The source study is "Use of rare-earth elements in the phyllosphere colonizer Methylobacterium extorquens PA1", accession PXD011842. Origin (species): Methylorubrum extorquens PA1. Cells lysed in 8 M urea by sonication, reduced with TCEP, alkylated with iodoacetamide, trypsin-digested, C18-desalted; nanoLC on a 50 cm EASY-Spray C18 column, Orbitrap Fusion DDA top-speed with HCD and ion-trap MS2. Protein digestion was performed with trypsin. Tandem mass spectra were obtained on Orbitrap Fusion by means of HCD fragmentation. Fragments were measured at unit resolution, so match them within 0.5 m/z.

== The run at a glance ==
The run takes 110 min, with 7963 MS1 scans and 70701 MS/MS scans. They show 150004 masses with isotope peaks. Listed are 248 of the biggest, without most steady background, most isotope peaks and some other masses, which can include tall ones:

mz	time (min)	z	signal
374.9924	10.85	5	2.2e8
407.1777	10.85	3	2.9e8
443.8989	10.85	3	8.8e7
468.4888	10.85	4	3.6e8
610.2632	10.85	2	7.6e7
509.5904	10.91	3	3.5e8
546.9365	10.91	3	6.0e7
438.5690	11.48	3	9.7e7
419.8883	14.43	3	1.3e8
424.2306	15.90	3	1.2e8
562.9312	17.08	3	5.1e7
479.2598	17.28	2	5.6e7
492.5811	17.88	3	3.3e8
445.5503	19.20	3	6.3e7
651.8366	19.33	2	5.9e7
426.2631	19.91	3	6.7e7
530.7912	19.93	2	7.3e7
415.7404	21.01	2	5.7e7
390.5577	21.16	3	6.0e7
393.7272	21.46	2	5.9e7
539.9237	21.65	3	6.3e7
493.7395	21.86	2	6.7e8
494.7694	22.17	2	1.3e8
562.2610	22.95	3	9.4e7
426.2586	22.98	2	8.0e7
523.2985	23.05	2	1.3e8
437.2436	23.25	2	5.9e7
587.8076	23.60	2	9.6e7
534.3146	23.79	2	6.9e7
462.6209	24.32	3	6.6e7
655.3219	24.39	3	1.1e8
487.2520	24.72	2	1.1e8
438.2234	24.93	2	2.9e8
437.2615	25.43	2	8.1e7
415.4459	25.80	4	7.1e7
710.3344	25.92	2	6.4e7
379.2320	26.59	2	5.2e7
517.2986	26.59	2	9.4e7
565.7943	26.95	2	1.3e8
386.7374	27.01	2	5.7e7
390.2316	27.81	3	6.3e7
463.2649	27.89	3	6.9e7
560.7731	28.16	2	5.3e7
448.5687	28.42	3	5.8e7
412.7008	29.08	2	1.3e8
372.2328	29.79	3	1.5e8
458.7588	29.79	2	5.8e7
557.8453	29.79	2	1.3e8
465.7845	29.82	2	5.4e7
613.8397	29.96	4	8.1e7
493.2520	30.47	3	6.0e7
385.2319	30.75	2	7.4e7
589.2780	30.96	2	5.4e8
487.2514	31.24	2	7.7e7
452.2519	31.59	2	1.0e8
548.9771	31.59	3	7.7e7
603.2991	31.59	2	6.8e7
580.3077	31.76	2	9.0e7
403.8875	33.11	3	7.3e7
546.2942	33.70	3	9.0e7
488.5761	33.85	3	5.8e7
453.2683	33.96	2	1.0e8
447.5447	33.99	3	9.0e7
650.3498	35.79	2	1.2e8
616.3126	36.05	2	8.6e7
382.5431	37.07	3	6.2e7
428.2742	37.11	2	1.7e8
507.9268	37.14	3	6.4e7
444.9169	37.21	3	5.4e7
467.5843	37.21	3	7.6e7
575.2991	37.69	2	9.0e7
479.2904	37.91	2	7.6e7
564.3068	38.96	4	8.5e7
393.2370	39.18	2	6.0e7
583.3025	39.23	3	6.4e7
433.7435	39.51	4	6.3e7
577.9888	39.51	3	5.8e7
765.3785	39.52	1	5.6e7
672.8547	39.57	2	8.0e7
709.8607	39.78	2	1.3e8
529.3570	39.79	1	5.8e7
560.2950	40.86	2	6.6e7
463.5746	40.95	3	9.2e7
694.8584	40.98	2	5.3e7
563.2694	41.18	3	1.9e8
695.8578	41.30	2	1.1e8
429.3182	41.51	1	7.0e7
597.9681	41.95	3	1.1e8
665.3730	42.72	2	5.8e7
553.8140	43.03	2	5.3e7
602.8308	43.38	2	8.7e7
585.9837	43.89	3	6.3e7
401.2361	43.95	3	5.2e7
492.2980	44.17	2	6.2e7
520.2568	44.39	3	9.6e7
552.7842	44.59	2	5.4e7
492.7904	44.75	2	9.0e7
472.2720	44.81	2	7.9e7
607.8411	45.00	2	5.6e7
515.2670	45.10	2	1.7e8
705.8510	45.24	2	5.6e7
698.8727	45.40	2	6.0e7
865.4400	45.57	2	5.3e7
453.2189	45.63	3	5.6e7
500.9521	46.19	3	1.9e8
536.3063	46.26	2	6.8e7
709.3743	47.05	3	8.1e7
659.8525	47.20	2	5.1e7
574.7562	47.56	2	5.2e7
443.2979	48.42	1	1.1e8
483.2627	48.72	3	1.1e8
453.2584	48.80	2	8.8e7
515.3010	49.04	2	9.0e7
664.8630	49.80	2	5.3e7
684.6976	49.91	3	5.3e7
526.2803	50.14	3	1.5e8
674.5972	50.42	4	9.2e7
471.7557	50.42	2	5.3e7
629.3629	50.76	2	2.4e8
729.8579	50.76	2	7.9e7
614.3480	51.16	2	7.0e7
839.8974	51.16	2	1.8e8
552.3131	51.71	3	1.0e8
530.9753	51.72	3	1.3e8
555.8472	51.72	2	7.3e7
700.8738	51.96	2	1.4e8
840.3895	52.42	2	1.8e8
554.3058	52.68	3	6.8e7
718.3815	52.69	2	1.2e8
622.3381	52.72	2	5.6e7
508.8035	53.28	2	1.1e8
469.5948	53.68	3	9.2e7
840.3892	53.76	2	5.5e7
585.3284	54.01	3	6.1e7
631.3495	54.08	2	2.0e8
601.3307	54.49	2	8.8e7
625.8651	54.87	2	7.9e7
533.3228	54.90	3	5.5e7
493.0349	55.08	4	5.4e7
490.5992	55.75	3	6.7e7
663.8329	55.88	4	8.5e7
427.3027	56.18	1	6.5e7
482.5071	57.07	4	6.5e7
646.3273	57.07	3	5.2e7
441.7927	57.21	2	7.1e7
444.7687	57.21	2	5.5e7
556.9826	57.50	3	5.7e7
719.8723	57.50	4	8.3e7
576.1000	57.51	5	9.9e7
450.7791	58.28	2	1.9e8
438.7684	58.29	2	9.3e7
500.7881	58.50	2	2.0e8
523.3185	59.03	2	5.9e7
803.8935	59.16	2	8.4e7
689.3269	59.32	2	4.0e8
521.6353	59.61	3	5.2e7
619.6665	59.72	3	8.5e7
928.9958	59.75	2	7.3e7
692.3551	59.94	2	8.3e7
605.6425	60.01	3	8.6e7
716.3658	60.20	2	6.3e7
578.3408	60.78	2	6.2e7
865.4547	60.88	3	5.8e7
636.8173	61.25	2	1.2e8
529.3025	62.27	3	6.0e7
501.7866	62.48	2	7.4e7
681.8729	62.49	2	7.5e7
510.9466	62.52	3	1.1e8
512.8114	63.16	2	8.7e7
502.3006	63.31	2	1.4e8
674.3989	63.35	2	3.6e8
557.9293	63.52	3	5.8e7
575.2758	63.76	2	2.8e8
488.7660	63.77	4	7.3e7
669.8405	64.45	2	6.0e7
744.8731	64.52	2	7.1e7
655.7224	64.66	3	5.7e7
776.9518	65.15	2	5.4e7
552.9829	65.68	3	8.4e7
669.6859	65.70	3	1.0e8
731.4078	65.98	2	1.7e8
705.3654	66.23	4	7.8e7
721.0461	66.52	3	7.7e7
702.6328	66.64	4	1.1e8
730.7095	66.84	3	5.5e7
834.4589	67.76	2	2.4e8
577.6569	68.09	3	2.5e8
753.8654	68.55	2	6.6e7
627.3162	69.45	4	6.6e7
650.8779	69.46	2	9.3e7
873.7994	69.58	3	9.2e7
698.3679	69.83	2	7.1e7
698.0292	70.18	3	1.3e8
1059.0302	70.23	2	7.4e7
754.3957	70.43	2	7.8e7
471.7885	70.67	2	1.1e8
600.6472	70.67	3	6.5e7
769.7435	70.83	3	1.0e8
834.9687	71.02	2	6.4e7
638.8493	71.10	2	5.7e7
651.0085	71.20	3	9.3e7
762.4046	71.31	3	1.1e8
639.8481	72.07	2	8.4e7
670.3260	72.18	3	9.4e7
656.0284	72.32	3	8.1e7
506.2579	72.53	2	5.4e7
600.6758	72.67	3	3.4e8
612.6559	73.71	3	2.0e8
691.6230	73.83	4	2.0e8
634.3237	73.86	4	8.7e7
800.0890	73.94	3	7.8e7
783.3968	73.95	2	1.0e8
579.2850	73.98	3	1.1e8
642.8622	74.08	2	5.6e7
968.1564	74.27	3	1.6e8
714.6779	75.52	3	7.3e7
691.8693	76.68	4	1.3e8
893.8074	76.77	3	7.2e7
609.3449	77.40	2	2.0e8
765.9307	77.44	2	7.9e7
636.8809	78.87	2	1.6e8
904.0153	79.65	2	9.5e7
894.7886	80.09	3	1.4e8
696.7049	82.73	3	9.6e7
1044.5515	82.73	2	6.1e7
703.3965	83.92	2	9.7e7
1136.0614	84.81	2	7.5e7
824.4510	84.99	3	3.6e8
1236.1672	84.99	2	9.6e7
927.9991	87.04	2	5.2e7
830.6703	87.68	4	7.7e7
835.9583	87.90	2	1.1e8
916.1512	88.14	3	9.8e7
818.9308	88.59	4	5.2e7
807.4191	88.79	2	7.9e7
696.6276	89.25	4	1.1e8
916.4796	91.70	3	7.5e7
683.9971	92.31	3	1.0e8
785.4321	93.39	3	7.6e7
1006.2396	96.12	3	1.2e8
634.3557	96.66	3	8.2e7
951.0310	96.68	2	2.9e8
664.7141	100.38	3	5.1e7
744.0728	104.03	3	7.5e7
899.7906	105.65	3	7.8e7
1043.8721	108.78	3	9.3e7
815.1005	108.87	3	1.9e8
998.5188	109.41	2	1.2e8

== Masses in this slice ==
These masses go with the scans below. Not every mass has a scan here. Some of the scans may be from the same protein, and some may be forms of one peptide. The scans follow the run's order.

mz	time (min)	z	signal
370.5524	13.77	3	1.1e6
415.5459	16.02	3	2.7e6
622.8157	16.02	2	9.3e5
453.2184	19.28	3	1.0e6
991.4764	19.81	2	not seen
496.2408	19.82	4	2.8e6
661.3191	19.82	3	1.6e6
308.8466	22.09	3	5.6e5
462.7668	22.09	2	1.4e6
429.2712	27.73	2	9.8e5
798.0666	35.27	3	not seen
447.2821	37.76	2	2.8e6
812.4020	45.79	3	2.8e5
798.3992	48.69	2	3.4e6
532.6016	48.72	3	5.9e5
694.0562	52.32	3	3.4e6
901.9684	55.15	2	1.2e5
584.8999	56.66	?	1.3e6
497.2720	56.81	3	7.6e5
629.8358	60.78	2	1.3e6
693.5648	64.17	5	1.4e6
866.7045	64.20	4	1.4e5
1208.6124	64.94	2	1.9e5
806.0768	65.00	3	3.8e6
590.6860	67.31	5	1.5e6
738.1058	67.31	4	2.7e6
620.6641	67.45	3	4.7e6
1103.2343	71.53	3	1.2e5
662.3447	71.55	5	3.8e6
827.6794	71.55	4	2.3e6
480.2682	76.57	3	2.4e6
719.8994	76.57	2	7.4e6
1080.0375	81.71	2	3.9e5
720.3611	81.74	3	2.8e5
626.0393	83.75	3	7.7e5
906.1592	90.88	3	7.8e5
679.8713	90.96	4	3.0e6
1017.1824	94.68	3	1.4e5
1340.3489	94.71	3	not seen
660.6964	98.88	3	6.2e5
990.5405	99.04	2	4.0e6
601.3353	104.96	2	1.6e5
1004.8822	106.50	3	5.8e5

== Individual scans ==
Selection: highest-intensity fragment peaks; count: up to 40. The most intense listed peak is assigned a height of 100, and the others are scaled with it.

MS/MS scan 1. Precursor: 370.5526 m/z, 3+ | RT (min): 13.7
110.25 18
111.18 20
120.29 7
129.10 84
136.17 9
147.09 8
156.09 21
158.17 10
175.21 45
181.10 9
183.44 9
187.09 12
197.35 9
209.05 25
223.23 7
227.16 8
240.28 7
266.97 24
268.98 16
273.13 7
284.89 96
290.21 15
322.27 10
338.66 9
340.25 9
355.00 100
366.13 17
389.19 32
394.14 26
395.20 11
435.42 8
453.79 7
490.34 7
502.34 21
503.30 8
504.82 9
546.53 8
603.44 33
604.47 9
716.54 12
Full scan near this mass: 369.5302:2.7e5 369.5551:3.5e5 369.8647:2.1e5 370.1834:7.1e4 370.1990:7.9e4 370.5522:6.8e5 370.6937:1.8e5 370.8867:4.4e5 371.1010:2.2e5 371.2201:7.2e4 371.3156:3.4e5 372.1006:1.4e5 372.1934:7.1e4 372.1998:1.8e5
Assigned peaks:
* 175.21 = y1
* 290.21 = y2
* 389.19 = y3
* 502.34 = y4
* 603.44 = y5
* 716.54 = y6
* 129.10 = b3 2+
* 394.14 = b4
* 273.13 = y2-NH3
* 453.79 = y8-H2O 2+
* 240.28 = b3-NH3
* 490.34 = b5-NH3
* 158.17 = a2 or y1-NH3
* 110.25 = H immonium
* 503.30 = y4 isotope
* 604.47 = y5 isotope
Rank 1: GKAHITLVDR
Confidence: 99%
Could also be: -
Protein: FAD-dependent oxidoreductase (BK022_00440, A0A1S1P5P6, Methylorubrum extorquens)

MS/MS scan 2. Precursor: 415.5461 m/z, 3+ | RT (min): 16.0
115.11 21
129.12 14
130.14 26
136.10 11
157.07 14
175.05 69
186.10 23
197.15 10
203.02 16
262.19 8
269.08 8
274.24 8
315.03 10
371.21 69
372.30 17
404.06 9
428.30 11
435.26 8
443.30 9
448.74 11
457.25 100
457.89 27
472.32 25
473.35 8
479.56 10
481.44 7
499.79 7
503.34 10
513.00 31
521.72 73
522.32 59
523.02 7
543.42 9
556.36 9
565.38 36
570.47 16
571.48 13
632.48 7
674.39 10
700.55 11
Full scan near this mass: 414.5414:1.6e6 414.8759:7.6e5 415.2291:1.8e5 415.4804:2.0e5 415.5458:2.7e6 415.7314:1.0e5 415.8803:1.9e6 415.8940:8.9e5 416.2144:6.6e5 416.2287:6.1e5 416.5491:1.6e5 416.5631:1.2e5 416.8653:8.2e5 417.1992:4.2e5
Assigned peaks:
* 274.24 = y2
* 371.21 = y3
* 472.32 = y4
* 700.55 = y6
* 457.25 = y8 2+
* 521.72 = y9 2+
* 565.38 = y10 2+
* 203.02 = b2
* 674.39 = b6
* 157.07 = y1-H2O
* 513.00 = y9-H2O 2+
* 175.05 = y1 or a2
* 372.30 = y3 isotope
* 473.35 = y4 isotope
Rank 1: DSEGREVTPVR
Confidence: 99%
Could also be: -
Protein: FAD-dependent oxidoreductase (BK022_00440, A0A1S1P5P6, Methylorubrum extorquens)

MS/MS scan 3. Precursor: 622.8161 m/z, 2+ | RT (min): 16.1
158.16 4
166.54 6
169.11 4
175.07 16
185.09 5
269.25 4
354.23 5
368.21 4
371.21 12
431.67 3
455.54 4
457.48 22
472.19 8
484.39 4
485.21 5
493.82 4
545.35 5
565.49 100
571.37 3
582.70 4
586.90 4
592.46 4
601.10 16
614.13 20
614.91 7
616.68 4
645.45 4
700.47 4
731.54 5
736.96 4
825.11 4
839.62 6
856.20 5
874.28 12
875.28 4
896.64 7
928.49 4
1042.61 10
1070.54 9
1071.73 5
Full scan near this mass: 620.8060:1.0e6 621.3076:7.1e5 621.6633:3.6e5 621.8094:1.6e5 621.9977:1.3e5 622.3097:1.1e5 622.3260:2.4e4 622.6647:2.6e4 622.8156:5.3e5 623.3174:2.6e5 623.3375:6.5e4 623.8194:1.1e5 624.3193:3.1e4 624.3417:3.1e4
The same neutral mass as scan 2, in a different charge state and at about the same time. Shared peaks include scan 2's y3, y4, y6, y8 2+ and y10 2+.
Assigned peaks:
* 371.21 = y3
* 472.19 = y4
* 571.37 = y5
* 700.47 = y6
* 457.48 = y8 2+
* 1042.61 = y9
* 565.49 = y10 2+
* 545.35 = b5
* 874.28 = b8
* 1070.54 = b10
* 158.16 = y1-NH3
* 354.23 = y3-NH3
* 185.09 = b2-H2O
* 175.07 = y1 or a2
* 875.28 = b8 isotope
* 1071.73 = b10 isotope
Rank 1: DSEGREVTPVR
Confidence: 99%
Could also be: -
Protein: FAD-dependent oxidoreductase (BK022_00440, A0A1S1P5P6, Methylorubrum extorquens)

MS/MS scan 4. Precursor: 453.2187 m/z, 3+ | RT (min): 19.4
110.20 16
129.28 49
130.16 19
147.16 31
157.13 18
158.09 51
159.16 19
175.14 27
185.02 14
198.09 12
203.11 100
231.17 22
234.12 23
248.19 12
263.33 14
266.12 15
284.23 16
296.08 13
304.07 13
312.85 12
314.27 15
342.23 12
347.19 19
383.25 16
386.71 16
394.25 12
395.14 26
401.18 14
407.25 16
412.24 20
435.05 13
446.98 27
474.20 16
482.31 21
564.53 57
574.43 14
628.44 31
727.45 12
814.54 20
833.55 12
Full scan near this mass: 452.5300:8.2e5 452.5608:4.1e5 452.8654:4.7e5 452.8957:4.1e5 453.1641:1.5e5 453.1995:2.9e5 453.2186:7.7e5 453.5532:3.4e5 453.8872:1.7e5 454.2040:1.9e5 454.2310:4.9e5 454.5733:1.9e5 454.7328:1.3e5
Assigned peaks:
* 147.16 = y1
* 284.23 = y2
* 412.24 = y3
* 628.44 = y5
* 727.45 = y6
* 814.54 = y7
* 564.53 = y10 2+
* 231.17 = b2
* 129.28 = y1-H2O
* 394.25 = y3-H2O
* 203.11 = a2
* 110.20 = H immonium
Rank 1: MVPSESVTDQHK
Confidence: 99%
Could also be: -
Protein: FAD-dependent oxidoreductase (BK022_00440, A0A1S1P5P6, Methylorubrum extorquens)

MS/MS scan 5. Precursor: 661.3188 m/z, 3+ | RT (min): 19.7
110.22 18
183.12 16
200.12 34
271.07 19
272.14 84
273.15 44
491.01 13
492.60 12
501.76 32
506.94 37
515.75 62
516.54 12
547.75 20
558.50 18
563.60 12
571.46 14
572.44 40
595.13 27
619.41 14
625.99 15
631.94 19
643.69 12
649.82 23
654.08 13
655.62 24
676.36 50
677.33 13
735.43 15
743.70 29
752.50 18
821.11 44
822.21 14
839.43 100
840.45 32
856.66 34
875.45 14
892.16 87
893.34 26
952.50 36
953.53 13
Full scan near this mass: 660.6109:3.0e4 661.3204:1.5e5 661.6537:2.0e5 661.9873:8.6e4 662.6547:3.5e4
Assigned peaks:
* 619.41 = y5
* 676.36 = y6
* 839.43 = y7
* 952.50 = y8
* 752.50 = y13 2+
* 821.11 = y14 2+
* 547.75 = y14 3+
* 856.66 = y15 2+
* 571.46 = y15 3+
* 892.16 = y16 2+
* 595.13 = y16 3+
* 200.12 = b2
* 271.07 = b3
* 735.43 = b7
* 515.75 = b10 2+
* 572.44 = b11 2+
* 654.08 = b12 2+
* 272.14 = y2-NH3
* 183.12 = b2-NH3
* 875.45 = b9-H2O
* 506.94 = b10-H2O 2+
* 655.62 = prec-H2O 3+
* 110.22 = H immonium
* 677.33 = y6 isotope
* 840.45 = y7 isotope
* 953.53 = y8 isotope
Rank 1: AQAAHQQASHLYGQMANR
Confidence: 99%
Could also be: -
Protein: FAD-dependent oxidoreductase (BK022_00440, A0A1S1P5P6, Methylorubrum extorquens)

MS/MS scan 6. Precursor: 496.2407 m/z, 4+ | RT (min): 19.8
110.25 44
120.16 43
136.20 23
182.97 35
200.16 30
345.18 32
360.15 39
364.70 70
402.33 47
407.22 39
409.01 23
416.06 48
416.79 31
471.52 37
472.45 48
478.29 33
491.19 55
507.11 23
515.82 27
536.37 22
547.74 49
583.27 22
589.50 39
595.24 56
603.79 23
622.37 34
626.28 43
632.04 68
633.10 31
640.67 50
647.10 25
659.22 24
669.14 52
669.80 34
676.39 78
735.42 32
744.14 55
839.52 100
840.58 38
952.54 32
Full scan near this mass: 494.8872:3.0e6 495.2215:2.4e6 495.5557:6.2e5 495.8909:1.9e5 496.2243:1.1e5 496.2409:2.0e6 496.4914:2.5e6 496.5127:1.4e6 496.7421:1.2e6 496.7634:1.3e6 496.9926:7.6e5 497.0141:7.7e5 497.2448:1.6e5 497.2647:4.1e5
The same neutral mass as scan 5, at another charge and at about the same time. The peaks in common include that scan's b2, b7, b10 2+, y6, y7, y8, y14 3+ and y16 3+.
Assigned peaks:
* 360.15 = y3
* 491.19 = y4
* 676.39 = y6
* 839.52 = y7
* 952.54 = y8
* 416.79 = y11 3+
* 547.74 = y14 3+
* 595.24 = y16 3+
* 200.16 = b2
* 735.42 = b7
* 515.82 = b10 2+
* 659.22 = y6-NH3
* 507.11 = b10-H2O 2+ or b10-NH3 2+
* 110.25 = H immonium
* 136.20 = Y immonium
* 840.58 = y7 isotope
Rank 1: AQAAHQQASHLYGQMANR
Confidence: 90%
Could also be: -
Protein: FAD-dependent oxidoreductase (BK022_00440, A0A1S1P5P6, Methylorubrum extorquens)

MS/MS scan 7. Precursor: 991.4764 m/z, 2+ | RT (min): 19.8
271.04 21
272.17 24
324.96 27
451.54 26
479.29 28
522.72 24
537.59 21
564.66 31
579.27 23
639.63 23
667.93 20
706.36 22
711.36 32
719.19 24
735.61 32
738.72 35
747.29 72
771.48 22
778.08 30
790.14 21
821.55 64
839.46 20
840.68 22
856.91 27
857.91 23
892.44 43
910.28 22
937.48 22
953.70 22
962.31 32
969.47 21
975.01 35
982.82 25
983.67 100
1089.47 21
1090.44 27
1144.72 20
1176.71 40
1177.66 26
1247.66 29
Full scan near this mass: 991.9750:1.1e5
Same neutral mass as scan 5, at another charge and at about the same time. Recurring here: that scan's b3, b7 and y7.
Assigned peaks:
* 839.46 = y7
* 1089.47 = y9
* 1176.71 = y10
* 1247.66 = y11
* 271.04 = b3
* 479.29 = b5
* 735.61 = b7
* 272.17 = y2-NH3
* 579.27 = a6
* 982.82 = prec-H2O 2+
* 1177.66 = y10 isotope
Rank 1: AQAAHQQASHLYGQMANR
Confidence: 90%
Could also be: -
Protein: FAD-dependent oxidoreductase (BK022_00440, A0A1S1P5P6, Methylorubrum extorquens)

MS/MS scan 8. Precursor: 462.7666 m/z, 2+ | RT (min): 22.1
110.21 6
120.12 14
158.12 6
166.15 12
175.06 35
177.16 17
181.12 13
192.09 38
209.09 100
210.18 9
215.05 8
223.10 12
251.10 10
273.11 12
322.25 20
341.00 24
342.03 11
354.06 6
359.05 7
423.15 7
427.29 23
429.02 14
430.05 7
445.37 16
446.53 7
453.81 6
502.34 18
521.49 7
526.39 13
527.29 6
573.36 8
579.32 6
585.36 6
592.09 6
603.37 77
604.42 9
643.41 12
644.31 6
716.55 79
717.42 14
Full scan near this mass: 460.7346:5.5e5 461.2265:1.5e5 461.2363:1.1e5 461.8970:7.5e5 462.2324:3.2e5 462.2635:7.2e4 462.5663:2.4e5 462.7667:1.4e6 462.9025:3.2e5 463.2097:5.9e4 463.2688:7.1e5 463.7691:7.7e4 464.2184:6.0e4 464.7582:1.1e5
Relative to scan 1, this peptide measures about 185.12 Da lighter. Shared peaks include that scan's y1, y4, y5 and y6. Moved by the same mass: that scan's b4 to 209.09 (b2 here).
Assigned peaks:
* 175.06 = y1
* 502.34 = y4
* 603.37 = y5
* 716.55 = y6
* 427.29 = y7 2+
* 209.09 = b2
* 322.25 = b3
* 423.15 = b4
* 158.12 = y1-NH3
* 273.11 = y2-NH3
* 585.36 = y5-H2O
* 181.12 = a2
* 453.81 = prec-H2O 2+
* 110.21 = H immonium
* 604.42 = y5 isotope
* 717.42 = y6 isotope
Rank 1: AHITLVDR
Confidence: 99%
Could also be: -
Protein: FAD-dependent oxidoreductase (BK022_00440, A0A1S1P5P6, Methylorubrum extorquens)

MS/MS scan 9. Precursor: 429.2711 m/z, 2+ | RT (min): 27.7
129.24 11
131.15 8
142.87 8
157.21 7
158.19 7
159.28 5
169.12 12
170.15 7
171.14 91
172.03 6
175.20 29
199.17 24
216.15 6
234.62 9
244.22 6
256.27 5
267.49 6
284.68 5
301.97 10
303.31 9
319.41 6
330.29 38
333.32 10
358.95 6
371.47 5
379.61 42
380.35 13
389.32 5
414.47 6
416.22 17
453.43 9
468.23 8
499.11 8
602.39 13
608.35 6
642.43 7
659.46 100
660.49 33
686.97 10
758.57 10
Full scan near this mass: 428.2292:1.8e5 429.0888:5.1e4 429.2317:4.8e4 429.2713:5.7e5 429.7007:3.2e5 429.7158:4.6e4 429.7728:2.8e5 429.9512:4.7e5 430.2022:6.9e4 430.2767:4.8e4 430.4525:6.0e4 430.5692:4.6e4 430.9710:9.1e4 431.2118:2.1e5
Assigned peaks:
* 175.20 = y1
* 303.31 = y2
* 416.22 = y3
* 602.39 = y4
* 301.97 = y4 2+
* 659.46 = y5
* 330.29 = y5 2+
* 758.57 = y6
* 379.61 = y6 2+
* 199.17 = b2
* 256.27 = b3
* 157.21 = y1-H2O
* 158.19 = y1-NH3
* 642.43 = y5-NH3
* 171.14 = a2
* 660.49 = y5 isotope
Rank 1: VVGWLKR
Confidence: 99%
Could also be: -
Protein: 3-isopropylmalate dehydrogenase (leuB, A0AAX3WA53, Methylorubrum extorquens)

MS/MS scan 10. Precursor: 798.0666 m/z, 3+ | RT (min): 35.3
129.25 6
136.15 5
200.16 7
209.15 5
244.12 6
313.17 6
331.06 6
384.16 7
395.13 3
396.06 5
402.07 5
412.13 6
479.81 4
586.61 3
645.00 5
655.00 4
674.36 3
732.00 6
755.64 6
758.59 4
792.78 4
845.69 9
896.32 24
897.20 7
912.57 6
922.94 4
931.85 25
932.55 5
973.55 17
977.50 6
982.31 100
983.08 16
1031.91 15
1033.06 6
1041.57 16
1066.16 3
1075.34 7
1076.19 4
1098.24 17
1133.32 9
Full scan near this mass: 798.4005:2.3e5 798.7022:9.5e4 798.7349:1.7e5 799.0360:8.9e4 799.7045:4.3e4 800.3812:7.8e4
Assigned peaks:
* 845.69 = y15 2+
* 896.32 = y16 2+
* 931.85 = y17 2+
* 982.31 = y18 2+
* 1031.91 = y19 2+
* 1075.34 = y20 2+
* 755.64 = y21 3+
* 244.12 = b3
* 331.06 = b4
* 1066.16 = y20-H2O 2+
* 313.17 = b4-H2O
Rank 1: GADSVTATVEDDKGKTQQLTAEK
Confidence: 90%
Could also be: -
Protein: Dihydrolipoyl dehydrogenase (lpdA, A0A1S1PD85, Methylorubrum extorquens)

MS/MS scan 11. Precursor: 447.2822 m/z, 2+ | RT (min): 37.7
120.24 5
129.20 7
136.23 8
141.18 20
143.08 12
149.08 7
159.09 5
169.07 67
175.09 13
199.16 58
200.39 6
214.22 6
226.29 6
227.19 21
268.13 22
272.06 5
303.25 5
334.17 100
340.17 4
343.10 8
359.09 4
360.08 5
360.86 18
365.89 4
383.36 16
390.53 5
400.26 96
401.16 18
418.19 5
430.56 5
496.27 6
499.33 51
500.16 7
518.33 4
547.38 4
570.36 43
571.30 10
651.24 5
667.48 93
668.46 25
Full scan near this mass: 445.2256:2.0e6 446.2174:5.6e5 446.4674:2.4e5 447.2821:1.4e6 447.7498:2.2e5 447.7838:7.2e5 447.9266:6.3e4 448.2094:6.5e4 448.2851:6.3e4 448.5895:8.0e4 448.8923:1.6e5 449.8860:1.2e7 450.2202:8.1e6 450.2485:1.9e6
Assigned peaks:
* 175.09 = y1
* 303.25 = y2
* 400.26 = y3
* 499.33 = y4
* 570.36 = y5
* 667.48 = y6
* 334.17 = y6 2+
* 227.19 = b2
* 199.16 = a2
* 401.16 = y3 isotope
* 500.16 = y4 isotope
* 571.30 = y5 isotope
* 668.46 = y6 isotope
Rank 1: ILPAVPQR
Confidence: 99%
Could also be: -
Protein: FAD-dependent oxidoreductase (BK022_00440, A0A1S1P5P6, Methylorubrum extorquens)

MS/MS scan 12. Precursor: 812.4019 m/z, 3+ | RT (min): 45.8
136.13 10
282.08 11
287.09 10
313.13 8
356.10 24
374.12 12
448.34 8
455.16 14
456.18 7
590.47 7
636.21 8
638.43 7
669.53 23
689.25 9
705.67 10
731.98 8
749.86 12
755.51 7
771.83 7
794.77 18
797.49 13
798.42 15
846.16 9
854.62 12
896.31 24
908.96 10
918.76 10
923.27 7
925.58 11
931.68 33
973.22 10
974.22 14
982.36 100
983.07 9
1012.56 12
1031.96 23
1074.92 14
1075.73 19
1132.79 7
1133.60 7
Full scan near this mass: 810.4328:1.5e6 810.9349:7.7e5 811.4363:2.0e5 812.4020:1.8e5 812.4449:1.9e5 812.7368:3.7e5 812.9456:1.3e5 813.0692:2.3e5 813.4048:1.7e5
Assigned peaks:
* 448.34 = y4
* 689.25 = y6
* 896.31 = y16 2+
* 931.68 = y17 2+
* 982.36 = y18 2+
* 1031.96 = y19 2+
* 1074.92 = y20 2+
* 1132.79 = y21 2+
* 755.51 = y21 3+
* 287.09 = b3
* 374.12 = b4
* 973.22 = y18-H2O 2+
* 356.10 = b4-H2O
* 455.16 = b5-H2O
Rank 1: (+43.01)-GADSVTATVEDDKGKTQQLTAEK
Confidence: 35%
Could also be: something else (65%)
Protein: Dihydrolipoyl dehydrogenase (lpdA, A0A1S1PD85, Methylorubrum extorquens), if the peptide is right

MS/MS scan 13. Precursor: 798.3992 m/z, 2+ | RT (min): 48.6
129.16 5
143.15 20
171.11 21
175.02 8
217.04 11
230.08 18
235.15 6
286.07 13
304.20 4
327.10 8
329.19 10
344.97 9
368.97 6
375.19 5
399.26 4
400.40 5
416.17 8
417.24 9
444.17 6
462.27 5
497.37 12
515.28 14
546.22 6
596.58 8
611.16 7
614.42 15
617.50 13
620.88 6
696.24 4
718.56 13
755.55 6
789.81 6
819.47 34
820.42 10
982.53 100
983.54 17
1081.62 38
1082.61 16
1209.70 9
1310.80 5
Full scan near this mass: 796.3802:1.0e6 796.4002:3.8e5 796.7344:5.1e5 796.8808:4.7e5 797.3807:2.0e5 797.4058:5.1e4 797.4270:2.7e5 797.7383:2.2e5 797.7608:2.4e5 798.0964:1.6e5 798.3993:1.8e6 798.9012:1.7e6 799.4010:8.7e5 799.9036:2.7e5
Assigned peaks:
* 175.02 = y1
* 304.20 = y2
* 417.24 = y3
* 546.22 = y4
* 617.50 = y5
* 718.56 = y6
* 819.47 = y7
* 982.53 = y8
* 1081.62 = y9
* 1209.70 = y10
* 1310.80 = y11
* 171.11 = b2
* 286.07 = b3
* 515.28 = b5
* 614.42 = b6
* 399.26 = y3-H2O
* 400.40 = y3-NH3
* 596.58 = y10-H2O 2+
* 497.37 = b5-H2O
* 143.15 = a2
* 820.42 = y7 isotope
* 983.54 = y8 isotope
* 1082.61 = y9 isotope
Rank 1: AVDTQVYTTAEIER
Confidence: 99%
Could also be: -
Protein: 3-isopropylmalate dehydrogenase (leuB, A0AAX3WA53, Methylorubrum extorquens)

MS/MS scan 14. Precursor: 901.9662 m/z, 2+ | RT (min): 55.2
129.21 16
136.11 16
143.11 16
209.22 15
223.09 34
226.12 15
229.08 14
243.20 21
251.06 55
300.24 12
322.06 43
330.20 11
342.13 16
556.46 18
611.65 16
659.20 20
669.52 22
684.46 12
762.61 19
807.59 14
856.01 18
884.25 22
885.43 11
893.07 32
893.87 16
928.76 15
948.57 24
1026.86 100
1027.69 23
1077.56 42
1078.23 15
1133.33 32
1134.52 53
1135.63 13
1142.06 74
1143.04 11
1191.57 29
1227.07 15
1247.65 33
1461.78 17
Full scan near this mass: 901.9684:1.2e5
Assigned peaks:
* 762.61 = y8
* 948.57 = y10
* 1134.52 = y11
* 1247.65 = y12
* 1461.78 = y14
* 243.20 = b2
* 342.13 = b3
* 556.46 = b5
* 669.52 = b6
* 129.21 = y1-H2O
* 226.12 = b2-NH3
* 893.07 = prec-H2O 2+
* 1135.63 = y11 isotope
Rank 1: NKVDVIWGEASIESGAK
Confidence: 90%
Could also be: -
Protein: Dihydrolipoyl dehydrogenase (lpdA, A0A1S1PD85, Methylorubrum extorquens)

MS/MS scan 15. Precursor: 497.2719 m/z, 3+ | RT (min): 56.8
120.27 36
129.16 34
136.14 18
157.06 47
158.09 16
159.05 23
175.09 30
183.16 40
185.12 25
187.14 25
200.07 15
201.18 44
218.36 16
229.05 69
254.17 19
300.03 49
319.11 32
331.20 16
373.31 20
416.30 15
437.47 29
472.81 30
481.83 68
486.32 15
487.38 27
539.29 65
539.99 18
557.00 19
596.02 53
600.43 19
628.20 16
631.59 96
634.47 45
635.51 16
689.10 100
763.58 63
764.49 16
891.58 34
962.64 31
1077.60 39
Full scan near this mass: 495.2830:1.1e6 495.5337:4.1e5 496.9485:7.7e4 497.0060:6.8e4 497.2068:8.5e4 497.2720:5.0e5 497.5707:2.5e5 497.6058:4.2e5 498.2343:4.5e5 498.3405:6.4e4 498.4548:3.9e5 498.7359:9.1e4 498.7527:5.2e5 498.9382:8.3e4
Assigned peaks:
* 175.09 = y1
* 416.30 = y3
* 487.38 = y4
* 634.47 = y5
* 763.58 = y6
* 891.58 = y7
* 962.64 = y8
* 481.83 = y8 2+
* 1077.60 = y9
* 539.29 = y9 2+
* 596.02 = y10 2+
* 631.59 = y11 2+
* 689.10 = y12 2+
* 229.05 = b2
* 157.06 = y1-H2O
* 373.31 = y6-H2O 2+
* 437.47 = y7-H2O 2+
* 201.18 = a2
* 300.03 = b3 or b6 2+
* 120.27 = F immonium
* 635.51 = y5 isotope
* 764.49 = y6 isotope
Rank 1: LDALDAQEFAIKR
Confidence: 99%
Could also be: -
Protein: Carrier domain-containing protein (TK0001_1772, A0A2N9ALZ0, Methylorubrum extorquens)

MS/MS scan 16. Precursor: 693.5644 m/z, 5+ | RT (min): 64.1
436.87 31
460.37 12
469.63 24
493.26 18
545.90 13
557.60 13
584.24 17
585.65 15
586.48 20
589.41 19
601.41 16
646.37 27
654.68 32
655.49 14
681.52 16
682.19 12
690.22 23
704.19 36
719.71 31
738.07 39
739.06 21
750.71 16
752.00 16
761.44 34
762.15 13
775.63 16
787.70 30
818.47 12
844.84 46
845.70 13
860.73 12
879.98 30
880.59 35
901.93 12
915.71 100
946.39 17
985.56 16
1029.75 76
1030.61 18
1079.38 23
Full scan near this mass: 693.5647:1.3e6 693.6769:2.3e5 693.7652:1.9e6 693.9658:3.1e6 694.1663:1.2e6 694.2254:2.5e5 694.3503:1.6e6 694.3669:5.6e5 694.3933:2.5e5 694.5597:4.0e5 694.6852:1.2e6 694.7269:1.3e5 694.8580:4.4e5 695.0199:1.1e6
Assigned peaks:
* 460.37 = y4
* 589.41 = y5
* 704.19 = y6
* 775.63 = y7
* 985.56 = y9
* 493.26 = y9 2+
* 654.68 = y12 2+
* 761.44 = y14 2+
* 946.39 = y19 2+
* 584.24 = b6
* 545.90 = b10 2+
* 681.52 = b12 2+
* 738.07 = b13 2+
* 787.70 = b14 2+
* 844.84 = b16 2+
* 915.71 = b18 2+
* 1029.75 = b20 2+
* 1079.38 = b21 2+
* 719.71 = b21 3+
* 879.98 = b17 2+ or y17-H2O 2+
* 690.22 = prec-H2O 5+
Rank 1: RAGLADFETERDLVGGAAIDVHGKPLADETLAR
Confidence: 99%
Could also be: -
Protein: 3-isopropylmalate dehydrogenase (leuB, A0AAX3WA53, Methylorubrum extorquens)

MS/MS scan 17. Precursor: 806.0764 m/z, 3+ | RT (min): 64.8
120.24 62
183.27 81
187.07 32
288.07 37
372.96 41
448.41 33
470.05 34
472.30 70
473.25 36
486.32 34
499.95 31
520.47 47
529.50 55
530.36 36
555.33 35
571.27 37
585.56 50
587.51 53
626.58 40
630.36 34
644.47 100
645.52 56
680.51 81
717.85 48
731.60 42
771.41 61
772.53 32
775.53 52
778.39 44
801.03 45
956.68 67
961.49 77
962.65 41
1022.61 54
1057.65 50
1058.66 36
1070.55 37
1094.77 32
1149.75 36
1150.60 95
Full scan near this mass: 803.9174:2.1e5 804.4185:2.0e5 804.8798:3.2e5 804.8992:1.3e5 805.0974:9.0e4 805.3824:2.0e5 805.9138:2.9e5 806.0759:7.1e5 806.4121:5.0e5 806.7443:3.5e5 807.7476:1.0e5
Assigned peaks:
* 288.07 = y2
* 472.30 = y4
* 587.51 = y5
* 644.47 = y6
* 775.53 = y7
* 961.49 = y9
* 1149.75 = y11
* 680.51 = y13 2+
* 1022.61 = y20 2+
* 486.32 = b4
* 585.56 = b5
* 771.41 = b7
* 956.68 = b9
* 1057.65 = b10
* 529.50 = b10 2+
* 645.52 = y6 isotope
* 772.53 = b7 isotope
* 962.65 = y9 isotope
* 1058.66 = b10 isotope
Rank 1: TRDIVGEGQTPISTGEMGDAILR
Confidence: 99%
Could also be: -
Protein: 3-isopropylmalate dehydrogenase (leuB, A0AAX3WA53, Methylorubrum extorquens)

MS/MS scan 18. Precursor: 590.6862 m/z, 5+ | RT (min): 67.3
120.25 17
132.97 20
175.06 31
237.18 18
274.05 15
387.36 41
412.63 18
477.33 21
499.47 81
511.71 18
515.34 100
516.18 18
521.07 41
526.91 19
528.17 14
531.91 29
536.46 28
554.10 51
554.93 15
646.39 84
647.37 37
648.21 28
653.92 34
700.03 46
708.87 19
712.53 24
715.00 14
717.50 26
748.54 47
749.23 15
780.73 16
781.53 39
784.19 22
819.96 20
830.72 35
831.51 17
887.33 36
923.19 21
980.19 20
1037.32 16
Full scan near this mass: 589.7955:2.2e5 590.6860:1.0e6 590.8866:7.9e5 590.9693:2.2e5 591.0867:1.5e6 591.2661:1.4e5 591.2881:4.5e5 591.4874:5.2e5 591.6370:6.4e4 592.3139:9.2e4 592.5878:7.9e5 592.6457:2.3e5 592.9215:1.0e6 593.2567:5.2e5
Assigned peaks:
* 175.06 = y1
* 274.05 = y2
* 387.36 = y3
* 515.34 = y4
* 646.39 = y5
* 717.50 = y6
* 237.18 = b2
* 412.63 = b7 2+
* 477.33 = b8 2+
* 526.91 = b9 2+
* 712.53 = b12 2+
* 780.73 = b13 2+
* 521.07 = b13 3+
* 830.72 = b14 2+
* 887.33 = b15 2+
* 980.19 = b17 2+
* 653.92 = b17 3+
* 1037.32 = b18 2+
* 554.10 = b14 3+ or y9 2+
* 516.18 = y4 isotope
* 647.37 = y5 isotope
Rank 1: VHAEHYSEVELEHVLADNC(+57.02)AMQLVR
Confidence: 99%
Could also be: -
Protein: a variant or close relative of 3-isopropylmalate dehydrogenase (leuB, A0AAX3WA53, Methylorubrum extorquens)

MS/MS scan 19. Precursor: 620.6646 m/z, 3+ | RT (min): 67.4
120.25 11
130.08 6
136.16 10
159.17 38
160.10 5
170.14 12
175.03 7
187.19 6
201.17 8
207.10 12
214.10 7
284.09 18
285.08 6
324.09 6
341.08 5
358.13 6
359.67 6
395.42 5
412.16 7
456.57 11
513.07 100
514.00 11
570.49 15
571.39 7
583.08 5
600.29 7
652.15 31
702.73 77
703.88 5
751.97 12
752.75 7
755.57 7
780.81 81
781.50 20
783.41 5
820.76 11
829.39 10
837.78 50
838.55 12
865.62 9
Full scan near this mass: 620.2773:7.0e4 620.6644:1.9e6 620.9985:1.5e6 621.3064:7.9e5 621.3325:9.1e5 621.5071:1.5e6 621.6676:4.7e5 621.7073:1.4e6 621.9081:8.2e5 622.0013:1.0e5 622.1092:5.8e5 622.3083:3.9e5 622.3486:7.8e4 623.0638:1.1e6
Assigned peaks:
* 175.03 = y1
* 201.17 = y3 2+
* 755.57 = y7
* 456.57 = y8 2+
* 513.07 = y9 2+
* 570.49 = y10 2+
* 652.15 = y11 2+
* 702.73 = y12 2+
* 751.97 = y13 2+
* 780.81 = y14 2+
* 837.78 = y15 2+
* 358.13 = b3
* 284.09 = b2-NH3
* 341.08 = b3-NH3
* 136.16 = Y immonium
* 159.17 = W immonium
Rank 1: WNGVTYDIRPEAGLLR
Confidence: 99%
Could also be: -
Protein: 3-isopropylmalate dehydrogenase (leuB, A0AAX3WA53, Methylorubrum extorquens)

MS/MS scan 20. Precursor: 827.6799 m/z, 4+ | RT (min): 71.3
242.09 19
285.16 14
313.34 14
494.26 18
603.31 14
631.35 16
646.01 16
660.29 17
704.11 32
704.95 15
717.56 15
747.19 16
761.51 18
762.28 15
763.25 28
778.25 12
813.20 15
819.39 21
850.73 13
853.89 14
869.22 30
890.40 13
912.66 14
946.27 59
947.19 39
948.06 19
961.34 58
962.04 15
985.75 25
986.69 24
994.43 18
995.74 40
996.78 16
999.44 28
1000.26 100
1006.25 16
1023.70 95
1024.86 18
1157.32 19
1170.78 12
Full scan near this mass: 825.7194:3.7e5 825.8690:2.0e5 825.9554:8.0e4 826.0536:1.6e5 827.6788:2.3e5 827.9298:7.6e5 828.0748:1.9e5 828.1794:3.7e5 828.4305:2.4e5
Relative to scan 16, the neutral mass is about 156.10 Da lighter. The peaks in common include scan 16's y14 2+ and y19 2+. Moved by the same mass, divided by the ion's charge: that scan's b12 2+ to 603.31 (b11 2+ here).
Assigned peaks:
* 1170.78 = y11
* 761.51 = y14 2+
* 853.89 = y16 2+
* 946.27 = y19 2+
* 995.74 = y20 2+
* 999.44 = y28 3+
* 242.09 = b3
* 603.31 = b11 2+
* 285.16 = a4
* 704.11 = y6 or b7
Rank 1: AGLADFETERDLVGGAAIDVHGKPLADETLAR
Confidence: 90%
Could also be: -
Protein: 3-isopropylmalate dehydrogenase (leuB, A0AAX3WA53, Methylorubrum extorquens)

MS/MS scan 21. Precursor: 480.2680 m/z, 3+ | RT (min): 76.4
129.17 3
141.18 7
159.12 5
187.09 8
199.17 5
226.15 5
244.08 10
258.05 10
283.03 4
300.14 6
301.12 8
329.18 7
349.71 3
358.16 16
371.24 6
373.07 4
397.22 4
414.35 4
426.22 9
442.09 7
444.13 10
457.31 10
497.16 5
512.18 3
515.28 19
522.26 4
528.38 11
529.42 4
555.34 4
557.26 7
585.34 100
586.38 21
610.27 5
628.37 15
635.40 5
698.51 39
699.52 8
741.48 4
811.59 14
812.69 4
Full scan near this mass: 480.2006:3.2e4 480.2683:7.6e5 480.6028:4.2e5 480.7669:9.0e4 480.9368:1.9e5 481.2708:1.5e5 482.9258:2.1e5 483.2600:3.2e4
Assigned peaks:
* 244.08 = y2
* 301.12 = y3
* 358.16 = y4
* 457.31 = y5
* 528.38 = y6
* 585.34 = y7
* 698.51 = y8
* 349.71 = y8 2+
* 811.59 = y9
* 187.09 = b2
* 258.05 = b3
* 329.18 = b4
* 444.13 = b5
* 515.28 = b6
* 628.37 = b7
* 741.48 = b8
* 371.24 = b8 2+
* 129.17 = y1-H2O
* 226.15 = y2-H2O
* 426.22 = b5-H2O
* 497.16 = b6-H2O
* 610.27 = b7-H2O
* 159.12 = a2
* 529.42 = y6 isotope
* 586.38 = y7 isotope
* 699.52 = y8 isotope
* 812.69 = y9 isotope
Rank 1: ADAADAILLGAVGGPK
Confidence: 99%
Could also be: -
Protein: 3-isopropylmalate dehydrogenase (leuB, A0AAX3WA53, Methylorubrum extorquens)

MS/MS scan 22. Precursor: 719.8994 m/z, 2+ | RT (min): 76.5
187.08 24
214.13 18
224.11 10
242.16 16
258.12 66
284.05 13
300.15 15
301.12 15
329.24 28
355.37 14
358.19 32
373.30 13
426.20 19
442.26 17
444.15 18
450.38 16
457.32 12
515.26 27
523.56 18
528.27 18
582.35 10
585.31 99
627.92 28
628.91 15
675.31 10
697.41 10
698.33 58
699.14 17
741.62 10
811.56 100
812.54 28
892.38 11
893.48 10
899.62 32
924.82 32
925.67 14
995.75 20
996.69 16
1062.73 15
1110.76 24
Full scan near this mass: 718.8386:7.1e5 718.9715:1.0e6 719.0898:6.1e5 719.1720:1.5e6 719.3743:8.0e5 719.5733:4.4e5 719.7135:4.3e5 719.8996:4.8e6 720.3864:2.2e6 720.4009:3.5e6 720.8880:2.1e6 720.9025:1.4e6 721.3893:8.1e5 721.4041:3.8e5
The same neutral mass as scan 21, at another charge and at about the same time. Recurring here: that scan's b5, b6, y4, y5, y6, y7, y8 and y9.
Assigned peaks:
* 358.19 = y4
* 457.32 = y5
* 528.27 = y6
* 585.31 = y7
* 698.33 = y8
* 811.56 = y9
* 924.82 = y10
* 995.75 = y11
* 1110.76 = y12
* 187.08 = b2
* 258.12 = b3
* 329.24 = b4
* 444.15 = b5
* 515.26 = b6
* 426.20 = b5-H2O
* 301.12 = y3 or a4
* 699.14 = y8 isotope
* 812.54 = y9 isotope
* 925.67 = y10 isotope
* 996.69 = y11 isotope
Rank 1: ADAADAILLGAVGGPK
Confidence: 99%
Could also be: -
Protein: 3-isopropylmalate dehydrogenase (leuB, A0AAX3WA53, Methylorubrum extorquens)

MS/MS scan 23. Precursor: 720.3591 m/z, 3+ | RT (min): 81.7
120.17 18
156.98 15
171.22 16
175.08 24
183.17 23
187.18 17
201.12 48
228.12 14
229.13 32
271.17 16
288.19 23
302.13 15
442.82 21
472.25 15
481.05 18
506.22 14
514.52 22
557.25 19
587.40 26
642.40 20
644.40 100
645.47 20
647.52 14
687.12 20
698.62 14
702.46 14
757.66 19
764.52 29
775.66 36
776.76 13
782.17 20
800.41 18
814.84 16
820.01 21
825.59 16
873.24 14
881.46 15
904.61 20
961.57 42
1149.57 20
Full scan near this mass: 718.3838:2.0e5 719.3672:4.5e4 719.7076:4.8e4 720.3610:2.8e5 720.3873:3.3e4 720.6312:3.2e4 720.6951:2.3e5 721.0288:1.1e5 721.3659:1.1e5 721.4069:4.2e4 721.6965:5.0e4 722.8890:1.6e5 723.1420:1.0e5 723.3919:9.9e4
Relative to scan 17, this peptide measures about 257.15 Da lighter. The peaks in common include scan 17's y2, y4, y5, y6, y7, y9 and y11. Shifted by that mass: scan 17's b4 to 229.13 (b2 here), b10 to 800.41 (b8 here).
Assigned peaks:
* 175.08 = y1
* 288.19 = y2
* 472.25 = y4
* 587.40 = y5
* 644.40 = y6
* 775.66 = y7
* 904.61 = y8
* 961.57 = y9
* 1149.57 = y11
* 229.13 = b2
* 800.41 = b8
* 271.17 = y2-NH3
* 201.12 = a2
* 645.47 = y6 isotope
* 776.76 = y7 isotope
Rank 1: DIVGEGQTPISTGEMGDAILR
Confidence: 99%
Could also be: -
Protein: 3-isopropylmalate dehydrogenase (leuB, A0AAX3WA53, Methylorubrum extorquens)

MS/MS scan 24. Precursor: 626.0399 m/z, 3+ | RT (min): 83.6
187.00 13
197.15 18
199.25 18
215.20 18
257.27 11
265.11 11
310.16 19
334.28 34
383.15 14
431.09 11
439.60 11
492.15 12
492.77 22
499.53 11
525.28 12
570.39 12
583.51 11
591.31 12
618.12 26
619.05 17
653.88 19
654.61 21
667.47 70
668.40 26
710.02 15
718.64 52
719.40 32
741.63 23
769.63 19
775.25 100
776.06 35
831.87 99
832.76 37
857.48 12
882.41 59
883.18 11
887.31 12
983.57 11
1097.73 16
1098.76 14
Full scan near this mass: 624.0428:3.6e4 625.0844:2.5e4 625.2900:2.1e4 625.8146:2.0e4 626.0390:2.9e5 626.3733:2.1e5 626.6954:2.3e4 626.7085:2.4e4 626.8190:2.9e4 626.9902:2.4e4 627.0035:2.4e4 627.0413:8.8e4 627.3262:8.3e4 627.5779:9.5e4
Relative to scan 11, this peptide measures about 982.55 Da heavier. Shared peaks include scan 11's y4, y6 and y6 2+.
Assigned peaks:
* 499.53 = y4
* 667.47 = y6
* 334.28 = y6 2+
* 525.28 = y9 2+
* 718.64 = y13 2+
* 775.25 = y14 2+
* 831.87 = y15 2+
* 882.41 = y16 2+
* 215.20 = b2
* 983.57 = b9
* 492.77 = b9 2+
* 197.15 = b2-H2O
* 310.16 = b3-H2O
* 187.00 = a2
* 383.15 = y3-NH3 or y10-H2O 3+
* 570.39 = y5 or b5
* 653.88 = y12 2+ or b12 2+
* 668.40 = y6 isotope
Rank 1: ITLIEAADRILPAVPQR
Confidence: 99%
Could also be: -
Protein: FAD-dependent oxidoreductase (BK022_00440, A0A1S1P5P6, Methylorubrum extorquens)

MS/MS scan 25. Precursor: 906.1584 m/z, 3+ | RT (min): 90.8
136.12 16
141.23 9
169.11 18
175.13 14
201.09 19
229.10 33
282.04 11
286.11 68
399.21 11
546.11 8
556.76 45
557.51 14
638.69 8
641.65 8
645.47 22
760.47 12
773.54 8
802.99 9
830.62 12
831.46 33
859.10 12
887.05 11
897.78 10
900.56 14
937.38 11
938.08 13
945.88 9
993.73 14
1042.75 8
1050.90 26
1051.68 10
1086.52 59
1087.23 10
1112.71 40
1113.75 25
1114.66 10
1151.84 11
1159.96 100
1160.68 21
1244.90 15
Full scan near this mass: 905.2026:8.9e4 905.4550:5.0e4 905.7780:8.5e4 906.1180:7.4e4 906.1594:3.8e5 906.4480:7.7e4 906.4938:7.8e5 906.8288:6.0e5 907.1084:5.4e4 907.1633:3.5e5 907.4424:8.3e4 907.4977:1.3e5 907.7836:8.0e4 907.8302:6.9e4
Assigned peaks:
* 175.13 = y1
* 645.47 = y6
* 760.47 = y7
* 831.46 = y8
* 1112.71 = y11
* 556.76 = y11 2+
* 638.69 = y12 2+
* 859.10 = y16 2+
* 937.38 = y17 2+
* 993.73 = y18 2+
* 1050.90 = y19 2+
* 1086.52 = y20 2+
* 1159.96 = y21 2+
* 773.54 = y21 3+
* 1244.90 = y23 2+
* 229.10 = b2
* 286.11 = b3
* 399.21 = b4
* 641.65 = b12 2+
* 802.99 = b14 2+
* 887.05 = b16 2+
* 201.09 = a2
* 136.12 = Y immonium
* 1113.75 = y11 isotope
Rank 1: DLGLFANLRPAIC(+57.02)YPALADASALKR
Confidence: 99%
Could also be: -
Protein: 3-isopropylmalate dehydrogenase (leuB, A0AAX3WA53, Methylorubrum extorquens)

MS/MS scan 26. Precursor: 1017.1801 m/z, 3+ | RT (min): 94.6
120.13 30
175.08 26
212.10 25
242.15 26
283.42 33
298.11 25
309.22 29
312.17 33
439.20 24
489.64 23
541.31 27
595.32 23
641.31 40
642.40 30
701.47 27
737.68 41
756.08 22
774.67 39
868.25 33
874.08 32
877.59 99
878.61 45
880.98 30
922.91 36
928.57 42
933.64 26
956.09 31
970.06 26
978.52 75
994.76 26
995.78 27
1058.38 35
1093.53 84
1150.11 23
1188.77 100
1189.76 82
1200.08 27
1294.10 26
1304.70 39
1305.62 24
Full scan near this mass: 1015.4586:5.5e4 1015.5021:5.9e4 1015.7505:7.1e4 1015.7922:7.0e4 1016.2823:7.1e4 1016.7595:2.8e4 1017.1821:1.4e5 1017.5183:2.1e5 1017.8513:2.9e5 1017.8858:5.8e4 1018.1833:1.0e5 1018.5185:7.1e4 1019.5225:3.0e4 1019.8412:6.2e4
Assigned peaks:
* 175.08 = y1
* 877.59 = y7
* 439.20 = y7 2+
* 1188.77 = y10
* 1093.53 = b9
* 1304.70 = b11
* 701.47 = b12 2+
* 970.06 = y17-H2O 2+
* 489.64 = b8 2+ or y8 2+
* 978.52 = b8 or y8
* 120.13 = F immonium
* 878.61 = y7 isotope
* 1189.76 = y10 isotope
* 1305.62 = b11 isotope
Rank 1: TTIYDRDLDPNPANFQPLTPLTYLDR
Confidence: 90%
Could also be: -
Protein: 3-methylmercaptopropionyl-CoA ligase (KEC54_23400, A0AAX3WCN0, Methylorubrum extorquens)

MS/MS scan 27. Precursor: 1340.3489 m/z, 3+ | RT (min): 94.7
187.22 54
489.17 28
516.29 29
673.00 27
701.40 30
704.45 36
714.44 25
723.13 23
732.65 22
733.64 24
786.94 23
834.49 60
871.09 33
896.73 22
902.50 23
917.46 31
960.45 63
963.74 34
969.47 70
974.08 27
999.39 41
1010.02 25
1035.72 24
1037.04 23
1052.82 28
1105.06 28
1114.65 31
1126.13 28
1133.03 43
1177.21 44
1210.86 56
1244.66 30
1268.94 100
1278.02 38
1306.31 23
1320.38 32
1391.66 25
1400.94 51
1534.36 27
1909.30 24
Assigned peaks:
* 960.45 = y8
* 733.64 = y13 2+
* 1278.02 = y24 2+
* 1306.31 = y37 3+
* 917.46 = b8
* 732.65 = b14 2+
* 999.39 = b19 2+
* 187.22 = a2
* 1391.66 = y27-NH3 2+ or y27-H2O 2+
Rank 1: TIPYDTLIMAVGSTTNDFGTPGVAEHAIALDTKEQALR at M+2
Confidence: 15%
Could also be: TIPYDTLIMAVGSTTN(+0.98)DFGTPGVAEHAIALDTKEQALR at M+1 (15%); TIPYDTLIMAVGSTTNDFGTPGVAEHAIALDTKEQ(+0.98)ALR at M+1 (5%); something else (65%)
Either deamidation, or the instrument picked a heavier isotope.
Protein: FAD-dependent oxidoreductase (BK022_00440, A0A1S1P5P6, Methylorubrum extorquens), if the peptide is right

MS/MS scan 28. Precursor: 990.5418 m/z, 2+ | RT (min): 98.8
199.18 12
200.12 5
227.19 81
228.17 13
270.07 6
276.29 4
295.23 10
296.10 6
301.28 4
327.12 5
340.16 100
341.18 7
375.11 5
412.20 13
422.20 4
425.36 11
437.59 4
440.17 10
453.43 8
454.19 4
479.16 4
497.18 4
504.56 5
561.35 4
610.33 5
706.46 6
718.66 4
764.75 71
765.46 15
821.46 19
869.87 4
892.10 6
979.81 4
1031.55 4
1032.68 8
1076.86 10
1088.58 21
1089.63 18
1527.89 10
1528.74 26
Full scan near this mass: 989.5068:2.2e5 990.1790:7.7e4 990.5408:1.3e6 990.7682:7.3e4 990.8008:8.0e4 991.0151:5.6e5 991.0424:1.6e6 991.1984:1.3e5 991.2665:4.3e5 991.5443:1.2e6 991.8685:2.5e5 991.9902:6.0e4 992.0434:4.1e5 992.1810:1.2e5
Assigned peaks:
* 276.29 = y2
* 375.11 = y3
* 706.46 = y6
* 1031.55 = y9
* 1088.58 = y10
* 1527.89 = y15
* 764.75 = y15 2+
* 227.19 = b2
* 340.16 = b3
* 453.43 = b4
* 199.18 = a2
* 425.36 = a4
* 1089.63 = y10 isotope
Rank 1: LLLLPGDGIGPEVMAEVEK
Confidence: 99%
Could also be: -
Protein: 3-isopropylmalate dehydrogenase (leuB, A0AAX3WA53, Methylorubrum extorquens)

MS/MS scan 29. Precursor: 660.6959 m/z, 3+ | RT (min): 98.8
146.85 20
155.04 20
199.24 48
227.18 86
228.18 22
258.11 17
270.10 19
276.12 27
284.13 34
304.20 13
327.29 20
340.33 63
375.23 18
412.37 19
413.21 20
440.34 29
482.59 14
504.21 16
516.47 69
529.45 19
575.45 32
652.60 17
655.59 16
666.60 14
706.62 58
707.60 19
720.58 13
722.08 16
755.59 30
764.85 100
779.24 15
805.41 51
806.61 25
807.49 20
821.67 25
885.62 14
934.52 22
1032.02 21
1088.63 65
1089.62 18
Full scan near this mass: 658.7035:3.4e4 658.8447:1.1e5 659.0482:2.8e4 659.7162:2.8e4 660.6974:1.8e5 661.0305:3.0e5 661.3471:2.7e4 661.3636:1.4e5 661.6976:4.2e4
Same neutral mass as scan 28, in a different charge state and at about the same time. Recurring here: that scan's b2, b3, y2, y3, y6, y10 and y15 2+.
Assigned peaks:
* 276.12 = y2
* 375.23 = y3
* 504.21 = y4
* 575.45 = y5
* 706.62 = y6
* 805.41 = y7
* 934.52 = y8
* 516.47 = y9 2+
* 1088.63 = y10
* 764.85 = y15 2+
* 227.18 = b2
* 340.33 = b3
* 258.11 = y2-H2O
* 755.59 = y15-H2O 2+
* 199.24 = a2
* 707.60 = y6 isotope
* 1089.62 = y10 isotope
Rank 1: LLLLPGDGIGPEVMAEVEK
Confidence: 99%
Could also be: -
Protein: 3-isopropylmalate dehydrogenase (leuB, A0AAX3WA53, Methylorubrum extorquens)

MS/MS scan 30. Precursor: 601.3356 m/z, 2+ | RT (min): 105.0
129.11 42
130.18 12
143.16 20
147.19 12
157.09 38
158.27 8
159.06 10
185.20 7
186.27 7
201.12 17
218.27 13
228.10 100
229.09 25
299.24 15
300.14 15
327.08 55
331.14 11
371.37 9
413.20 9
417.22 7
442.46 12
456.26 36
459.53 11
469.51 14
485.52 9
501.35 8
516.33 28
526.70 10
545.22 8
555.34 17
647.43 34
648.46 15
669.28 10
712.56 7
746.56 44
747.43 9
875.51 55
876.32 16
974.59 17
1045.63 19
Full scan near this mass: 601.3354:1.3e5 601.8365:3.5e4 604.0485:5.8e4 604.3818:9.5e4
Assigned peaks:
* 147.19 = y1
* 218.27 = y2
* 331.14 = y3
* 459.53 = y4
* 516.33 = y5
* 647.43 = y6
* 746.56 = y7
* 875.51 = y8
* 974.59 = y9
* 1045.63 = y10
* 157.09 = b1
* 228.10 = b2
* 327.08 = b3
* 456.26 = b4
* 555.34 = b5
* 201.12 = y2-NH3
* 129.11 = a1
* 299.24 = a3
* 648.46 = y6 isotope
* 747.43 = y7 isotope
* 876.32 = y8 isotope
Rank 1: (+43.01)-LAVEVMGQLAK
Confidence: 90%
Could also be: -
Protein: FAD-dependent oxidoreductase (BK022_00440, A0A1S1P5P6, Methylorubrum extorquens)

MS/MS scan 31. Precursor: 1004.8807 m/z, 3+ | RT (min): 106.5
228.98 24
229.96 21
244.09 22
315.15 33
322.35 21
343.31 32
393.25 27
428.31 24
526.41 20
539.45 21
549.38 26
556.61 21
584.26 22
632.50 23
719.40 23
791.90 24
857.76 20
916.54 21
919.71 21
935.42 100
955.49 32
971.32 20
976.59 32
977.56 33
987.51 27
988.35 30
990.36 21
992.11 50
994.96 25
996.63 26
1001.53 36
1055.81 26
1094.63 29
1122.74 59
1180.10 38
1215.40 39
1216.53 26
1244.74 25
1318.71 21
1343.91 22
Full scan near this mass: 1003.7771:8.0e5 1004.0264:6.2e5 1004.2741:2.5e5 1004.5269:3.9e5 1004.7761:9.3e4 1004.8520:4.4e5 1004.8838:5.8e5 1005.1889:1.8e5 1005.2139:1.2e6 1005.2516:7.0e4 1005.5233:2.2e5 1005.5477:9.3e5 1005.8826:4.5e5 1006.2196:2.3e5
Assigned peaks:
* 632.50 = y6
* 916.54 = y9
* 987.51 = y10
* 1244.74 = y12
* 1343.91 = y13
* 935.42 = y18 2+
* 1180.10 = y23 2+
* 1215.40 = y24 2+
* 244.09 = b3
* 343.31 = b4
* 584.26 = b6
Rank 1: ADGVQLADGGFIPSELVVWAAGVKGPAFLK
Confidence: 90%
Could also be: -
Protein: FAD-dependent oxidoreductase (BK022_00440, A0A1S1P5P6, Methylorubrum extorquens)

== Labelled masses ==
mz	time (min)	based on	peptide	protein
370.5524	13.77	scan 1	GKAHITLVDR	FAD-dependent oxidoreductase (A0A1S1P5P6)
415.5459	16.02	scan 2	DSEGREVTPVR	FAD-dependent oxidoreductase (A0A1S1P5P6)
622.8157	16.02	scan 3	DSEGREVTPVR	FAD-dependent oxidoreductase (A0A1S1P5P6)
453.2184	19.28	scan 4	MVPSESVTDQHK	FAD-dependent oxidoreductase (A0A1S1P5P6)
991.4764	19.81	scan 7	AQAAHQQASHLYGQMANR	FAD-dependent oxidoreductase (A0A1S1P5P6)
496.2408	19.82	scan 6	AQAAHQQASHLYGQMANR	FAD-dependent oxidoreductase (A0A1S1P5P6)
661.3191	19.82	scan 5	AQAAHQQASHLYGQMANR	FAD-dependent oxidoreductase (A0A1S1P5P6)
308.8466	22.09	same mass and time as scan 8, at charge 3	AHITLVDR	FAD-dependent oxidoreductase (A0A1S1P5P6)
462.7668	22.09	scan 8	AHITLVDR	FAD-dependent oxidoreductase (A0A1S1P5P6)
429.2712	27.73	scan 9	VVGWLKR	leuB
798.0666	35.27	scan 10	GADSVTATVEDDKGKTQQLTAEK	lpdA
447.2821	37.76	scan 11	ILPAVPQR	FAD-dependent oxidoreductase (A0A1S1P5P6)
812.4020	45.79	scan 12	(+43.01)-GADSVTATVEDDKGKTQQLTAEK (only a guess)	lpdA, if the peptide is right
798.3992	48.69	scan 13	AVDTQVYTTAEIER	leuB
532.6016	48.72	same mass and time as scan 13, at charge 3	AVDTQVYTTAEIER	leuB
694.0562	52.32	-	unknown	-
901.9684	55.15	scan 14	NKVDVIWGEASIESGAK	lpdA
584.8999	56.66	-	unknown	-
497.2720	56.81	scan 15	LDALDAQEFAIKR	Carrier domain-containing protein (A0A2N9ALZ0)
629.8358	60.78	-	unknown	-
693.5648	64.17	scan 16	RAGLADFETERDLVGGAAIDVHGKPLADETLAR	leuB
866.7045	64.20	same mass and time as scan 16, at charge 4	RAGLADFETERDLVGGAAIDVHGKPLADETLAR	leuB
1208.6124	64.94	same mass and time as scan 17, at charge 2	TRDIVGEGQTPISTGEMGDAILR	leuB
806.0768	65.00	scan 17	TRDIVGEGQTPISTGEMGDAILR	leuB
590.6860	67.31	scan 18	VHAEHYSEVELEHVLADNC(+57.02)AMQLVR	a variant or close relative of leuB
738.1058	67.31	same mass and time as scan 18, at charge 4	VHAEHYSEVELEHVLADNC(+57.02)AMQLVR	a variant or close relative of leuB
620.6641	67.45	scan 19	WNGVTYDIRPEAGLLR	leuB
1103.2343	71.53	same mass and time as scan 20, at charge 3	AGLADFETERDLVGGAAIDVHGKPLADETLAR	leuB
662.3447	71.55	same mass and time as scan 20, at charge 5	AGLADFETERDLVGGAAIDVHGKPLADETLAR	leuB
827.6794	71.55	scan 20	AGLADFETERDLVGGAAIDVHGKPLADETLAR	leuB
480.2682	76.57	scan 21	ADAADAILLGAVGGPK	leuB
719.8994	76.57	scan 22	ADAADAILLGAVGGPK	leuB
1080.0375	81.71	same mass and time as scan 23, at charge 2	DIVGEGQTPISTGEMGDAILR	leuB
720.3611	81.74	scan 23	DIVGEGQTPISTGEMGDAILR	leuB
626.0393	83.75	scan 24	ITLIEAADRILPAVPQR	FAD-dependent oxidoreductase (A0A1S1P5P6)
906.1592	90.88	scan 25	DLGLFANLRPAIC(+57.02)YPALADASALKR	leuB
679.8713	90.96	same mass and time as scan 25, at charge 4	DLGLFANLRPAIC(+57.02)YPALADASALKR	leuB
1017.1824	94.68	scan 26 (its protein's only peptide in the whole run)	TTIYDRDLDPNPANFQPLTPLTYLDR	3-methylmercaptopropionyl-CoA ligase (A0AAX3WCN0) (rests on one peptide)
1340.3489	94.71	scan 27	TIPYDTLIMAVGSTTNDFGTPGVAEHAIALDTKEQALR at M+2 (only a guess)	FAD-dependent oxidoreductase (A0A1S1P5P6), if the peptide is right
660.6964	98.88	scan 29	LLLLPGDGIGPEVMAEVEK	leuB
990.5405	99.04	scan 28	LLLLPGDGIGPEVMAEVEK	leuB
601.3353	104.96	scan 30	(+43.01)-LAVEVMGQLAK	FAD-dependent oxidoreductase (A0A1S1P5P6)
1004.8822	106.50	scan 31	ADGVQLADGGFIPSELVVWAAGVKGPAFLK	FAD-dependent oxidoreductase (A0A1S1P5P6)

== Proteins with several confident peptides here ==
- Scans 1, 2, 3, 4, 5, 6, 7, 8, 11, 24, 30 and 31: 9 peptides of FAD-dependent oxidoreductase (BK022_00440, A0A1S1P5P6, Methylorubrum extorquens). These scans cover residues 1-12, 37-46, 106-116, 219-246, 262-291 and 340-357 of its 443 residues. Scan 27 may belong here too.
- Scans 9, 13, 16, 17, 18, 19, 20, 21, 22, 23, 25, 28 and 29: 11 peptides of 3-isopropylmalate dehydrogenase (leuB, A0AAX3WA53, Methylorubrum extorquens) or of its close relatives.
- Scans 10 and 14: 2 peptides of Dihydrolipoyl dehydrogenase (lpdA, A0A1S1PD85, Methylorubrum extorquens). These scans cover residues 105-121 and 257-279 of its 479 residues. Scan 12 may belong here too.